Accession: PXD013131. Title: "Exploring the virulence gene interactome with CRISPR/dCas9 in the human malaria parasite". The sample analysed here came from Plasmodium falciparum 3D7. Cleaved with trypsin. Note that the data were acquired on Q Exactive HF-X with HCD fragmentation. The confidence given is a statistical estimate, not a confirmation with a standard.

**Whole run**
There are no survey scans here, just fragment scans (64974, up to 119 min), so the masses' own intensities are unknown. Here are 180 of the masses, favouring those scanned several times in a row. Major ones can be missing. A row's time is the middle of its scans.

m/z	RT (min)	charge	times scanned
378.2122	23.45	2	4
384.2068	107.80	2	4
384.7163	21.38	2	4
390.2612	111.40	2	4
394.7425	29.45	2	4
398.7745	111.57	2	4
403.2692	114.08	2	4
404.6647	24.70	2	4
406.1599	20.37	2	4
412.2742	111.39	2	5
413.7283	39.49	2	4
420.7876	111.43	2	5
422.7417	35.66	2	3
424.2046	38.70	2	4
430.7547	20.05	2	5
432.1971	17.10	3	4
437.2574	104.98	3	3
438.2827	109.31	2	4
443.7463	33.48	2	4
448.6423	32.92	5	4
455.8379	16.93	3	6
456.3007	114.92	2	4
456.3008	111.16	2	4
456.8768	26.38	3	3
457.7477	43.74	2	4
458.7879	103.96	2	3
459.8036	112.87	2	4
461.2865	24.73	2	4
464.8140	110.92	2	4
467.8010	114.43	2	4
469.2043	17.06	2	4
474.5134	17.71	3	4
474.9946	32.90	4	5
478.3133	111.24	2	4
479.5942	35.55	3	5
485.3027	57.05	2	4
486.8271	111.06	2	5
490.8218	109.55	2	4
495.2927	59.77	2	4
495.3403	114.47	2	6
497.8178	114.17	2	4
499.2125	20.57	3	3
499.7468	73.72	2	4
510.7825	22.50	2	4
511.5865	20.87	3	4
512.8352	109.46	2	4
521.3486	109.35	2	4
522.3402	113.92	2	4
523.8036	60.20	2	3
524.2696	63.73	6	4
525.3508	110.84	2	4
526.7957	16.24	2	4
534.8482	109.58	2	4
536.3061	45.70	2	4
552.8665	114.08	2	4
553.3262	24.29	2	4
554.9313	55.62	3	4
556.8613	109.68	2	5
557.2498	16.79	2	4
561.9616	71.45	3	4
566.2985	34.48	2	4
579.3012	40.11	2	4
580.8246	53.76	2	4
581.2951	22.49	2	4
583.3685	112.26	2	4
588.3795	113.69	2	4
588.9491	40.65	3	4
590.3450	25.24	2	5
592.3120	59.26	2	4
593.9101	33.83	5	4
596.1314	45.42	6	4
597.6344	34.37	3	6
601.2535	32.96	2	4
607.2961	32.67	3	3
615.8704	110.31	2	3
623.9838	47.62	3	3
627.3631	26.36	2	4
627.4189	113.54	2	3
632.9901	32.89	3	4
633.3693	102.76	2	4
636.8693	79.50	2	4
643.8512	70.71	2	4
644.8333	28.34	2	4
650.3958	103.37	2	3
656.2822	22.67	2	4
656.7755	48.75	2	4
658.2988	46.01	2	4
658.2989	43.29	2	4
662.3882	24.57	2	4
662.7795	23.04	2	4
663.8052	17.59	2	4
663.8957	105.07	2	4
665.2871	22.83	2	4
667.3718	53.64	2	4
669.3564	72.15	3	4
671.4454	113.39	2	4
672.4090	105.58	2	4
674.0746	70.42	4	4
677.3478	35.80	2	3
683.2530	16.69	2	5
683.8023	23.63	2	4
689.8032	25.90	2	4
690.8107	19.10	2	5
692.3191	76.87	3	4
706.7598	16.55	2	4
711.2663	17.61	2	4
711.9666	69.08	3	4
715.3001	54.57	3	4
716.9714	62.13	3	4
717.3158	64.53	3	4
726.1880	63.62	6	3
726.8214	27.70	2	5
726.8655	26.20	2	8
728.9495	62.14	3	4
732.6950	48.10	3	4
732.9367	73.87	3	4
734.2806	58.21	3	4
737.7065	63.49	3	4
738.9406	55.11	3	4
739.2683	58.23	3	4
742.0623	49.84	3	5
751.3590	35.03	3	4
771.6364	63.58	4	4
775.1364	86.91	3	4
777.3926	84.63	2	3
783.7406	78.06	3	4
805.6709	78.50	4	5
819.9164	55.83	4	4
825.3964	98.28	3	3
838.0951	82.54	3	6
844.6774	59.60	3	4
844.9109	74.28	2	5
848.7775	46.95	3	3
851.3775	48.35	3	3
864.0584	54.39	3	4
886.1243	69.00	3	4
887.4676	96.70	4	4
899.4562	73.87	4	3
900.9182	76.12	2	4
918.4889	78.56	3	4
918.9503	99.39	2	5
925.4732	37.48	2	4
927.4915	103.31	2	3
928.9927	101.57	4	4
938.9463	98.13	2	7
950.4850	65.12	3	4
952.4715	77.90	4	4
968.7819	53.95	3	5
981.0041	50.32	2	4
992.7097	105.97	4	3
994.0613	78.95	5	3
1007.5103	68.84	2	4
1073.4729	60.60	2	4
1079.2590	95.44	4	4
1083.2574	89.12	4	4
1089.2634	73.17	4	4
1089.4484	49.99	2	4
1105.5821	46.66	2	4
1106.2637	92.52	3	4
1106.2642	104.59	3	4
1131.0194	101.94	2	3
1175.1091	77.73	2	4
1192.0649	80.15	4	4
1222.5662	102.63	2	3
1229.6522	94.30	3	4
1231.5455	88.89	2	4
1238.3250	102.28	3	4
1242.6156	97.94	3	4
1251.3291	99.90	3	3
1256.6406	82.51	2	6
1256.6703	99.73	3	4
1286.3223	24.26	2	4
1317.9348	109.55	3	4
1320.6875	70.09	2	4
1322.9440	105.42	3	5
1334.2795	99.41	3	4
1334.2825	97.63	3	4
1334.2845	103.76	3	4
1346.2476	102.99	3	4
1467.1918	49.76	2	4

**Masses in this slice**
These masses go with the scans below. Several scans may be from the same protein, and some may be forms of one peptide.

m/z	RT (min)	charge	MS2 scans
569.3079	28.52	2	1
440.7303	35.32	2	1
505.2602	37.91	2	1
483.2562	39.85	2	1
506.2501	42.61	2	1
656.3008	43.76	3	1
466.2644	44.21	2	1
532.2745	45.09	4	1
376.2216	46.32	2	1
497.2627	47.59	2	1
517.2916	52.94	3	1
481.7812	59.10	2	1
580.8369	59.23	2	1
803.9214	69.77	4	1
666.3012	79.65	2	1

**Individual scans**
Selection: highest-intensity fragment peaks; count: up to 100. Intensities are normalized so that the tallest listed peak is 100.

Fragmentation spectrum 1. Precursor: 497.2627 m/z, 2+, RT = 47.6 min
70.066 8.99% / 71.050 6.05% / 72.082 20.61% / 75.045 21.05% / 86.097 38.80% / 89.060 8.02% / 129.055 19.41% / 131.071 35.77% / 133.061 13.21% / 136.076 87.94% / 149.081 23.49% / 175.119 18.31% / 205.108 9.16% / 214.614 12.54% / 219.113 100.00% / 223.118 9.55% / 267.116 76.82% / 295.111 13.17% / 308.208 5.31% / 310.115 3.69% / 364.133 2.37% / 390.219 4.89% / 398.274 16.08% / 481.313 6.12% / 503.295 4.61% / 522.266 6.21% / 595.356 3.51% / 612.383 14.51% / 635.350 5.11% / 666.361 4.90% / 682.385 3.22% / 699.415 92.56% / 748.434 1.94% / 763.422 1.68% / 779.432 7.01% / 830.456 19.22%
Ranking:
1) YMSNPLLR (firm)
Protein: 40S ribosomal protein S24 (PF3D7_0519400, Q8I3R6)
Identified fragments: {"y(6)": 699.415, "imm Y": 136.076, "a(2)": 267.116, "imm L/I": 86.097, "y(7)": 830.456, "y(1)": 175.119, "y(5)": 612.383, "b(2)": 295.111, "imm P": 70.066, "y(4)-NH3": 481.313, "y(5)-NH3": 595.356, "y(6)-NH3": 682.385, "b(3)-H2O": 364.133}

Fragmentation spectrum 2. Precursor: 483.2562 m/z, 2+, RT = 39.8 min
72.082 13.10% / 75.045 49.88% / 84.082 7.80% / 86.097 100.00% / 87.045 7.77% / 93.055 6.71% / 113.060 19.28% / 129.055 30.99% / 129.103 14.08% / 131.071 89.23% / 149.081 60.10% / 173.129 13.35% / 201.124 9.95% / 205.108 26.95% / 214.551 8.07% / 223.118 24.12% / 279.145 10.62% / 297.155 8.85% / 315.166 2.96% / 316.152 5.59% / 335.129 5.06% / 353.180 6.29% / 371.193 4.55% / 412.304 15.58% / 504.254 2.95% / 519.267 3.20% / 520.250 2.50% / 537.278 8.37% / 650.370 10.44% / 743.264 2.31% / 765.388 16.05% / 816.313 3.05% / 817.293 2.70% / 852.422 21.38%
Ranking:
1) ISDIQFSR (good)
Protein: asparagine synthase (glutamine-hydrolyzing) (PF3D7_0309500, O77330)
Identified fragments: {"imm L/I": 86.097, "y(7)": 852.422, "y(6)": 765.388, "a(2)": 173.129, "y(5)": 650.370, "b(2)": 201.124, "y(4)": 537.278, "b(3)": 316.152, "y(4)-H2O": 519.267, "y(4)-NH3": 520.250}

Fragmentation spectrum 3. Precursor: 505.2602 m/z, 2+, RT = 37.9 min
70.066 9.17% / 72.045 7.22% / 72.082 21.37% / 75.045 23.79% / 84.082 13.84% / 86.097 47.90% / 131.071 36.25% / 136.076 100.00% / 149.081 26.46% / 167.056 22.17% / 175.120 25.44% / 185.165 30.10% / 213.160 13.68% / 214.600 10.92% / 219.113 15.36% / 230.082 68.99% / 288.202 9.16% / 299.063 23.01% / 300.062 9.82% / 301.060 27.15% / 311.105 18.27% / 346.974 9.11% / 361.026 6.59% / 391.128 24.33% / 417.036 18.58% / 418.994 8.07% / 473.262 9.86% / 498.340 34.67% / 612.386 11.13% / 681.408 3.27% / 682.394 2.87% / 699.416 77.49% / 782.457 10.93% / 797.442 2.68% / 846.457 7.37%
Against scan 1, the neutral mass is about 16.00 Da heavier. Shared peaks include scan 1's y(1), y(5) and y(6). Shifted by that mass: scan 1's b(2) to 311.105, y(7) to 846.457.
Ranking:
1) YM(ox)SNPLLR (firm)
Protein: 40S ribosomal protein S24 (PF3D7_0519400, Q8I3R6)
Identified fragments: {"imm Y": 136.076, "y(6)": 699.416, "imm L/I": 86.097, "y(4)": 498.340, "y(1)": 175.120, "b(2)": 311.105, "y(5)": 612.386, "y(7)-CH4SO": 782.457, "precursor-CH4SO 2+": 473.262, "imm P": 70.066, "y(2)": 288.202, "y(7)": 846.457, "y(6)-H2O": 681.408, "y(6)-NH3": 682.394}

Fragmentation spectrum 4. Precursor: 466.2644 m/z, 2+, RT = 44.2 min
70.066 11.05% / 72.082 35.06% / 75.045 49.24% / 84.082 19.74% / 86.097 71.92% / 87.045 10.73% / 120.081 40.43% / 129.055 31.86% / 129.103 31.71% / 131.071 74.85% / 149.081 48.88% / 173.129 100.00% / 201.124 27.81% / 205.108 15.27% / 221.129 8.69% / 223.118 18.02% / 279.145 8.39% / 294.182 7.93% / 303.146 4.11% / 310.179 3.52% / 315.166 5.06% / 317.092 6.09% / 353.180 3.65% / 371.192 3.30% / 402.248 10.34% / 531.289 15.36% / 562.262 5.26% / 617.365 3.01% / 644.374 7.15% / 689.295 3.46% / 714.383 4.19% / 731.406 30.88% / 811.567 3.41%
Ranking:
1) SLSIELRN (fair)
Protein: Formate-nitrite transporter (PF3D7_0316600, O77389), if the peptide is right
Identified fragments: {"a(2)": 173.129, "imm L/I": 86.097, "y(6)": 731.406, "b(2)": 201.124, "y(4)": 531.289, "y(3)": 402.248, "y(5)": 644.374, "y(6)-NH3": 714.383}

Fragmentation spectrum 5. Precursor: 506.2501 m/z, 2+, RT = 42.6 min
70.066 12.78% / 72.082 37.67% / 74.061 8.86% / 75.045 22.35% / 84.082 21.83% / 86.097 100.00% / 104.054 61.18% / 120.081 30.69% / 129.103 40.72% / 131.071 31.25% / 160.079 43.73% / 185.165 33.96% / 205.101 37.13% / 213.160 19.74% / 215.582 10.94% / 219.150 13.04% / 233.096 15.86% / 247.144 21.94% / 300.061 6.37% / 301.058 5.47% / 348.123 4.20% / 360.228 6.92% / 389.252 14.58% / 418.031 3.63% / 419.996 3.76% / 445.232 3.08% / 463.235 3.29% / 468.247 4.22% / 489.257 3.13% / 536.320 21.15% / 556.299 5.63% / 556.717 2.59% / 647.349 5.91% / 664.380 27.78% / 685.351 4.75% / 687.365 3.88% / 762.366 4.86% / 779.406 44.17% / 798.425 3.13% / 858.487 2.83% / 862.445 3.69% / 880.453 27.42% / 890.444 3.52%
Ranking:
1) MTDQFTIR (firm)
Protein: 40S ribosomal protein S24 (PF3D7_0519400, Q8I3R6)
Identified fragments: {"imm L/I": 86.097, "imm M": 104.054, "y(6)": 779.406, "a(2)": 205.101, "imm F": 120.081, "y(5)": 664.380, "y(7)": 880.453, "y(4)": 536.320, "b(2)": 233.096, "y(3)": 389.252, "imm T": 74.061, "y(5)-NH3": 647.349, "b(3)": 348.123, "y(7)-H2O": 862.445}

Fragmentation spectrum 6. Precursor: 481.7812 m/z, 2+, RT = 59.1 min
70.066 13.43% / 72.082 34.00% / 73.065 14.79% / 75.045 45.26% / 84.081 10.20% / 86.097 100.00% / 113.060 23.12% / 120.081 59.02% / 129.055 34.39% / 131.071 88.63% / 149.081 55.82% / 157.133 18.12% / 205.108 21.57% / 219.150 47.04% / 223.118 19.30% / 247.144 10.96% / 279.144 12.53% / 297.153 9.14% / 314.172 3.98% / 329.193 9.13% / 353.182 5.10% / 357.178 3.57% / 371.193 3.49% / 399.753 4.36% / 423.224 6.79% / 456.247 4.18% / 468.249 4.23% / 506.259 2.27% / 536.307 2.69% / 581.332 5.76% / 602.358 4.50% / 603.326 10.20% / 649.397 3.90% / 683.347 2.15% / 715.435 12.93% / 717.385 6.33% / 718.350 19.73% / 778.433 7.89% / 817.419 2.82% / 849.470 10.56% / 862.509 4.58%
Ranking:
1) IAELLFEK (firm)
Protein: Actin-like protein, putative (PF3D7_0505200, Q8I450)
Identified fragments: {"imm L/I": 86.097, "imm F": 120.081, "a(2)": 157.133, "y(7)": 849.470, "imm K-NH3": 84.081, "y(6)": 778.433, "y(3)": 423.224, "b(3)": 314.172, "y(5)": 649.397, "y(4)": 536.307}

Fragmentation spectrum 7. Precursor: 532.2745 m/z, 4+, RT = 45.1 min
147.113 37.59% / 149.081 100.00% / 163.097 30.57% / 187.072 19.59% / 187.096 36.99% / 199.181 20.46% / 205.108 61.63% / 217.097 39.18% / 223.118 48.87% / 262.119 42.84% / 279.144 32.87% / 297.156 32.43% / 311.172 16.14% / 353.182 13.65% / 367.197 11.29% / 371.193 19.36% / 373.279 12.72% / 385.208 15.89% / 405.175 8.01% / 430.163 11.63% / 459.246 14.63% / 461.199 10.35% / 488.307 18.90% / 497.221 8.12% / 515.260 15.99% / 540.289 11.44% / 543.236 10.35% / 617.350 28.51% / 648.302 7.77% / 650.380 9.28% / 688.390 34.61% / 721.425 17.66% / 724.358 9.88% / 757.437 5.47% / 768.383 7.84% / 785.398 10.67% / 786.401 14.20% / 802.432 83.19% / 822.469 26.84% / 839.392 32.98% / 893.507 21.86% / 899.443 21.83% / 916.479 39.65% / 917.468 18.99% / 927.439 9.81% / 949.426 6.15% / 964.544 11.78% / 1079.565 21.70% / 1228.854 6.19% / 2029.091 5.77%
Ranking: unknown

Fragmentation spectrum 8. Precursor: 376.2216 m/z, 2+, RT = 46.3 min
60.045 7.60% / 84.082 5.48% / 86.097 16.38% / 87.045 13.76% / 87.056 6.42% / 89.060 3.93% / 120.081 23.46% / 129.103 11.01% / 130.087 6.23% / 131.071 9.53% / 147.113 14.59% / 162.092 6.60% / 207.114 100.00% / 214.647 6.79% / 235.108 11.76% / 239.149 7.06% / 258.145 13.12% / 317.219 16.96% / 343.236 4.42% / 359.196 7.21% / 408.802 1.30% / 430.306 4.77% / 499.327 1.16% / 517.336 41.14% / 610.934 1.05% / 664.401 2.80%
Ranking:
1) SFSIGLK (firm)
Protein: asparagine synthase (glutamine-hydrolyzing) (PF3D7_0309500, O77330)
Identified fragments: {"a(2)": 207.114, "y(5)": 517.336, "imm F": 120.081, "y(3)": 317.219, "imm L/I": 86.097, "y(1)": 147.113, "int(SIG)": 258.145, "b(2)": 235.108, "y(1)-H2O": 129.103, "a(1)": 60.045, "y(1)-NH3": 130.087, "imm K-NH3": 84.082, "y(4)": 430.306, "y(6)": 664.401, "y(5)-H2O": 499.327}

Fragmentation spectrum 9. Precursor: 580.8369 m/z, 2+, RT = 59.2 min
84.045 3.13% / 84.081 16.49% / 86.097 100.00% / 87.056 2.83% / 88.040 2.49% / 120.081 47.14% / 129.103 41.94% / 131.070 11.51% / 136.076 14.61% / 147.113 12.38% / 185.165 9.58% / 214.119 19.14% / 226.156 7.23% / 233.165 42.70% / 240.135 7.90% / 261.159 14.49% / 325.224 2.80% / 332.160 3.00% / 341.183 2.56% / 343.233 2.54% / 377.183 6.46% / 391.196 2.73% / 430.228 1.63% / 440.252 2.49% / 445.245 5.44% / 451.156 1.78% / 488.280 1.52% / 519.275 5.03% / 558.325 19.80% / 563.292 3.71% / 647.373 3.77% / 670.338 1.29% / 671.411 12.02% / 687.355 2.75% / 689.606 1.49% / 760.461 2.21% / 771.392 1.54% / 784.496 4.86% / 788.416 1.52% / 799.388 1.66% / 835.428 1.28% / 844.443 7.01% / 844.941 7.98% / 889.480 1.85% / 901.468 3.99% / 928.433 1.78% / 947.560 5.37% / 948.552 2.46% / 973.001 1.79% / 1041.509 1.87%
Ranking:
1) VNYILPSLNK (firm)
Protein: Uncharacterized protein (PF3D7_1014900, Q8IJP6)
Identified fragments: {"imm L/I": 86.097, "y(1)-H2O": 129.103, "y(5)": 558.325, "b(2)": 214.119, "imm K-NH3": 84.081, "imm Y": 136.076, "y(2)": 261.159, "y(1)": 147.113, "y(6)": 671.411, "b(3)": 377.183, "y(8)": 947.560, "y(7)": 784.496, "imm N": 87.056, "int(NYI)": 391.196}

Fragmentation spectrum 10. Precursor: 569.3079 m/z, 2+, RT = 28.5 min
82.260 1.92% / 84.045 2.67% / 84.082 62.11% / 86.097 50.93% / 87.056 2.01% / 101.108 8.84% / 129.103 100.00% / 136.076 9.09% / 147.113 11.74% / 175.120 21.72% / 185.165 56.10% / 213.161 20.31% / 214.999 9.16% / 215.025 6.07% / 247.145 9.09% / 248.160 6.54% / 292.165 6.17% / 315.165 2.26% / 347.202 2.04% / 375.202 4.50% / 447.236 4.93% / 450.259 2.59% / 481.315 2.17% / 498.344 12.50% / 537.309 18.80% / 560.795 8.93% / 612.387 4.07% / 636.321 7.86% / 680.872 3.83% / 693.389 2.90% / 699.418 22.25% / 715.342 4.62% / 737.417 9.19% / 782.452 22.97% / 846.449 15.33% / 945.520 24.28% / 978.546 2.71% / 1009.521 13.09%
Relative to scan 3, the neutral mass is about 128.10 Da heavier. Shared peaks include that scan's y(1), y(4), y(5), y(6) and y(7).
Ranking:
1) KYM(ox)SNPLLR (firm)
Protein: 40S ribosomal protein S24 (PF3D7_0519400, Q8I3R6)
Identified fragments: {"imm K-NH3": 84.082, "imm L/I": 86.097, "y(8)-CH4SO": 945.520, "y(7)-CH4SO": 782.452, "y(6)": 699.418, "y(1)": 175.120, "precursor-CH4SO 2+": 537.309, "y(7)": 846.449, "y(8)": 1009.521, "y(4)": 498.344, "imm Y": 136.076, "precursor-NH3 2+": 560.795, "a(1)": 101.108, "b(2)": 292.165, "b(3)-CH4SO": 375.202, "y(5)": 612.387, "y(4)-NH3": 481.315, "imm N": 87.056}

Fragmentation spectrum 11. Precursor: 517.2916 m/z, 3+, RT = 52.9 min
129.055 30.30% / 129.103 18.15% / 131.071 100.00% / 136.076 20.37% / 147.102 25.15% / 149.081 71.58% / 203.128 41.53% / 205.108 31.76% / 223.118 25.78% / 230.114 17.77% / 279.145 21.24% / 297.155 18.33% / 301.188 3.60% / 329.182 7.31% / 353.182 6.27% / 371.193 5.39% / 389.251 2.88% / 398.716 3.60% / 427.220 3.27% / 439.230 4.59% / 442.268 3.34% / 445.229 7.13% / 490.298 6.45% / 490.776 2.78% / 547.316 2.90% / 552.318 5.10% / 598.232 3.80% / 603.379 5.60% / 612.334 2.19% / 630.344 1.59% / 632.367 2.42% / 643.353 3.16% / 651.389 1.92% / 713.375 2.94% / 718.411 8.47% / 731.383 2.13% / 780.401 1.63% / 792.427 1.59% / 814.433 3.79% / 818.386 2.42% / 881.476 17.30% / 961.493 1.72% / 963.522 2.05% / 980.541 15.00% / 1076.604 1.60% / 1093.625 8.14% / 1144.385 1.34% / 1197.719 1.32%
Ranking:
1) GASAAVIVYDITNKK (firm)
Protein: Ras-related protein Rab-5C (PF3D7_0106800, Q8I274)
Identified fragments: {"imm Y": 136.076, "y(1)-H2O": 129.103, "y(7)": 881.476, "y(8)": 980.541, "y(6)": 718.411, "y(9)": 1093.625, "y(4)": 490.298, "y(5)": 603.379, "b(7)-H2O": 552.318, "b(6)-H2O": 439.230, "y(9) 2+": 547.316, "y(3)": 389.251, "y(8) 2+": 490.776, "y(11) 2+": 632.367, "y(8)-NH3": 963.522, "b(8)-H2O": 651.389, "y(9)-NH3": 1076.604}

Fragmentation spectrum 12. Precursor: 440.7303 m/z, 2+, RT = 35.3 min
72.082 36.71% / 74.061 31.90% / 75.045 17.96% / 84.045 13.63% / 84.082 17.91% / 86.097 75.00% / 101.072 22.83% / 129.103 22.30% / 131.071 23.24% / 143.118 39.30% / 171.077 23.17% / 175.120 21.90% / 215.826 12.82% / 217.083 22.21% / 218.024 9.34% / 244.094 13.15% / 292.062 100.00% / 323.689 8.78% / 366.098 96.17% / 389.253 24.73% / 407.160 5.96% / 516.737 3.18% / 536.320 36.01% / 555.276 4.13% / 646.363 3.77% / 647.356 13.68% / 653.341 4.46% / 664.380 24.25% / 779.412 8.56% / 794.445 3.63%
Compared with scan 5, the neutral mass is about 131.04 Da lighter. The peaks in common include scan 5's y(3), y(4), y(5) and y(6). Shifted by that mass: scan 5's b(3) to 217.083 (b(2) here).
Ranking:
1) TDQFTIR (firm)
Protein: 40S ribosomal protein S24 (PF3D7_0519400, Q8I3R6)
Identified fragments: {"imm L/I": 86.097, "y(4)": 536.320, "a(1)": 74.061, "y(3)": 389.253, "y(5)": 664.380, "imm Q": 101.072, "b(2)": 217.083, "y(1)": 175.120, "y(5)-NH3": 647.356, "imm Q-NH3": 84.045, "y(5)-H2O 2+": 323.689, "y(6)": 779.412, "y(5)-H2O": 646.363}

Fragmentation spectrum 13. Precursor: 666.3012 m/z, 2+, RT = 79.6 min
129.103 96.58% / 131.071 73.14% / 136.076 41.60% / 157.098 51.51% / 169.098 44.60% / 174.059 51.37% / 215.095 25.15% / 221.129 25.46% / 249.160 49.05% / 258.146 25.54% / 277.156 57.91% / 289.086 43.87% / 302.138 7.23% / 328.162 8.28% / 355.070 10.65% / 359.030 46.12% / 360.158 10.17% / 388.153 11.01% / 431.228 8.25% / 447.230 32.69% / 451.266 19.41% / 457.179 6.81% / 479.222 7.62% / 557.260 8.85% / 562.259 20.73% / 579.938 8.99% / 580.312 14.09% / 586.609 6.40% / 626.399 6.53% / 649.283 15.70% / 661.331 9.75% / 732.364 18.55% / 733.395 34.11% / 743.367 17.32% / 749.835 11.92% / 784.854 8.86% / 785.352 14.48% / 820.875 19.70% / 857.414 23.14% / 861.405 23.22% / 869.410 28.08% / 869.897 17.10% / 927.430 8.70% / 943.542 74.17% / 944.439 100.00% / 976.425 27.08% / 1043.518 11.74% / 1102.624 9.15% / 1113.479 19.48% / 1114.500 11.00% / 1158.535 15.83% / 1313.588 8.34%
Ranking:
1) (ac)-MDVSNYEYLR (firm)
Protein: Multidrug resistance protein 2 (PF3D7_1447900, Q8IKZ6)
Identified fragments: {"y(7)": 944.439, "b(1)": 174.059, "b(2)": 289.086, "imm Y": 136.076, "y(6)": 857.414, "y(3)": 451.266, "y(5)": 743.367, "y(9)": 1158.535, "y(4)": 580.312, "y(8)": 1043.518, "b(3)": 388.153, "a(3)": 360.158, "y(7)-NH3": 927.430, "b(4)-H2O": 457.179}

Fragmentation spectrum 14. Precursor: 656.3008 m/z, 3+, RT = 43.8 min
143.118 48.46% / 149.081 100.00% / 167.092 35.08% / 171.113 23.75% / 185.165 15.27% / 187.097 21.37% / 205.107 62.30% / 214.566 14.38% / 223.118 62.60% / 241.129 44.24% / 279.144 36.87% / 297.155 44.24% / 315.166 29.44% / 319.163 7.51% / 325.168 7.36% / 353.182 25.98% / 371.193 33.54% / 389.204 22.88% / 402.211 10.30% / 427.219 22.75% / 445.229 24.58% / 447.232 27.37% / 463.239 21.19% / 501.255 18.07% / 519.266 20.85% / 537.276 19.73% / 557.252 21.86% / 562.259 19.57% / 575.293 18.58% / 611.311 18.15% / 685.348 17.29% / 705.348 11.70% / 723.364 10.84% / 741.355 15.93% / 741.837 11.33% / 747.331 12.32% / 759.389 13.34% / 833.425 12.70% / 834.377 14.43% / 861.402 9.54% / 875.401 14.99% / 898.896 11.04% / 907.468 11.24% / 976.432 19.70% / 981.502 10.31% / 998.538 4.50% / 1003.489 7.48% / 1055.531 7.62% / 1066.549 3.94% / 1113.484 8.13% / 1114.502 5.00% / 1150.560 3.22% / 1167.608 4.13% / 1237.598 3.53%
Ranking:
1) AVEWDESFKQNADQSGR (firm)
Protein: asparagine synthase (glutamine-hydrolyzing) (PF3D7_0309500, O77330)
Identified fragments: {"a(2)": 143.118, "y(4)": 447.232, "b(2)": 171.113, "y(5)": 562.259, "y(8)": 875.401, "y(14) 2+": 834.377, "y(7)": 747.331, "y(15) 2+": 898.896, "y(9)": 1003.489, "y(11)": 1237.598, "y(10)": 1150.560}

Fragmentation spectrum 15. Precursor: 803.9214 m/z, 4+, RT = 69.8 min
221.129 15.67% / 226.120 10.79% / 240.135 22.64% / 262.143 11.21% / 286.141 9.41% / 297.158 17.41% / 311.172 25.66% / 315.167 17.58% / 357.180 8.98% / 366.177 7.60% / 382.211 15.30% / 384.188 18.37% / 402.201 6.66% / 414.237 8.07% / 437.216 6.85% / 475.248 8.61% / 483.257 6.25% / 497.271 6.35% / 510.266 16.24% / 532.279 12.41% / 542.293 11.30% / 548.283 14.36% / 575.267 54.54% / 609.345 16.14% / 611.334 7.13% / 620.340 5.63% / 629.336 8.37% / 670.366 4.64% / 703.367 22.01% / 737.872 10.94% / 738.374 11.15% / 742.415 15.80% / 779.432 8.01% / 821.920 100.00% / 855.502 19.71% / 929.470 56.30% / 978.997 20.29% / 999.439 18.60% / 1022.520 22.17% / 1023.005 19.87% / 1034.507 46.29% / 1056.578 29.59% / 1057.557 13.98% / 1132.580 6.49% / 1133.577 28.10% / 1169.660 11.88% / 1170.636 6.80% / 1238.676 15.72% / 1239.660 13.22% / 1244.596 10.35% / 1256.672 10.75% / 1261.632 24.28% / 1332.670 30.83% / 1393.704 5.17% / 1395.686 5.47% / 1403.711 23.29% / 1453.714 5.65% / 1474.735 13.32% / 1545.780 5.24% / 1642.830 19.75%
Ranking:
1) GKDIQSLLSNLSVGSAPAAAAQVTTEKPSEDK (firm)
Protein: 60S acidic ribosomal protein P1, putative (PF3D7_1103100, Q8IIX0)
Identified fragments: {"y(16) 2+": 821.920, "y(19) 2+": 929.470, "y(5)": 575.267, "y(9)": 1034.507, "y(12)": 1332.670, "b(10)": 1056.578, "y(10)": 1133.577, "int(APAA)": 311.172, "y(11)": 1261.632, "y(13)": 1403.711, "int(APA)": 240.135, "y(21) 2+": 1022.520, "y(6)": 703.367, "y(20) 2+": 978.997, "y(16)": 1642.830, "b(8)": 855.502, "b(6) 2+": 315.167, "int(PAAAAQ)": 510.266, "b(7)": 742.415, "b(12)-H2O": 1238.676, "int(PAAAA)": 382.211, "y(16) 3+": 548.283, "y(14)": 1474.735, "b(12)-NH3": 1239.660, "b(11)": 1169.660, "b(5)": 542.293, "y(2)": 262.143, "y(14) 2+ isotope": 738.374, "y(14) 2+": 737.872, "b(12)": 1256.672, "y(11)-NH3": 1244.596, "int(DIQ)": 357.180, "b(6)": 629.336, "b(4)": 414.237, "int(SNLS)": 402.201, "b(12)-NH3 2+": 620.340, "y(15)": 1545.780}

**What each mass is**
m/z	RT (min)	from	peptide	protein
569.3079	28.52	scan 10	KYM(ox)SNPLLR	40S ribosomal protein S24 (Q8I3R6)
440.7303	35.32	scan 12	TDQFTIR	40S ribosomal protein S24 (Q8I3R6)
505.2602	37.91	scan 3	YM(ox)SNPLLR	40S ribosomal protein S24 (Q8I3R6)
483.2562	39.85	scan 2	ISDIQFSR	asparagine synthase (glutamine-hydrolyzing) (O77330)
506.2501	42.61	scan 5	MTDQFTIR	40S ribosomal protein S24 (Q8I3R6)
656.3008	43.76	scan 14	AVEWDESFKQNADQSGR	asparagine synthase (glutamine-hydrolyzing) (O77330)
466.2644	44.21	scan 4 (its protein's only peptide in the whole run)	SLSIELRN (uncertain)	PF3D7_0316600, if the peptide is right (rests on one peptide)
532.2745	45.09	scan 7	unknown	-
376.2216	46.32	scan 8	SFSIGLK	asparagine synthase (glutamine-hydrolyzing) (O77330)
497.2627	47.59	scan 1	YMSNPLLR	40S ribosomal protein S24 (Q8I3R6)
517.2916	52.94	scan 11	GASAAVIVYDITNKK	Ras-related protein Rab-5C (Q8I274)
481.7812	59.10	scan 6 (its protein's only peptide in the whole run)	IAELLFEK	Actin-like protein, putative (Q8I450) (rests on one peptide)
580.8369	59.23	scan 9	VNYILPSLNK	Uncharacterized protein (Q8IJP6)
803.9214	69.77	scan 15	GKDIQSLLSNLSVGSAPAAAAQVTTEKPSEDK	60S acidic ribosomal protein P1, putative (Q8IIX0)
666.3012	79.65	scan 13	(ac)-MDVSNYEYLR	Multidrug resistance protein 2 (Q8IKZ6)

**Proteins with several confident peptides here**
- Scans 1, 3, 5, 10 and 12: 4 peptides of 40S ribosomal protein S24 (PF3D7_0519400, Q8I3R6). These scans cover residues 1-8 and 11-19 of its 133 residues.
- Scans 2, 8 and 14: 3 peptides of asparagine synthase (glutamine-hydrolyzing) (PF3D7_0309500, O77330). These scans cover residues 308-314, 511-518 and 566-582 of its 610 residues.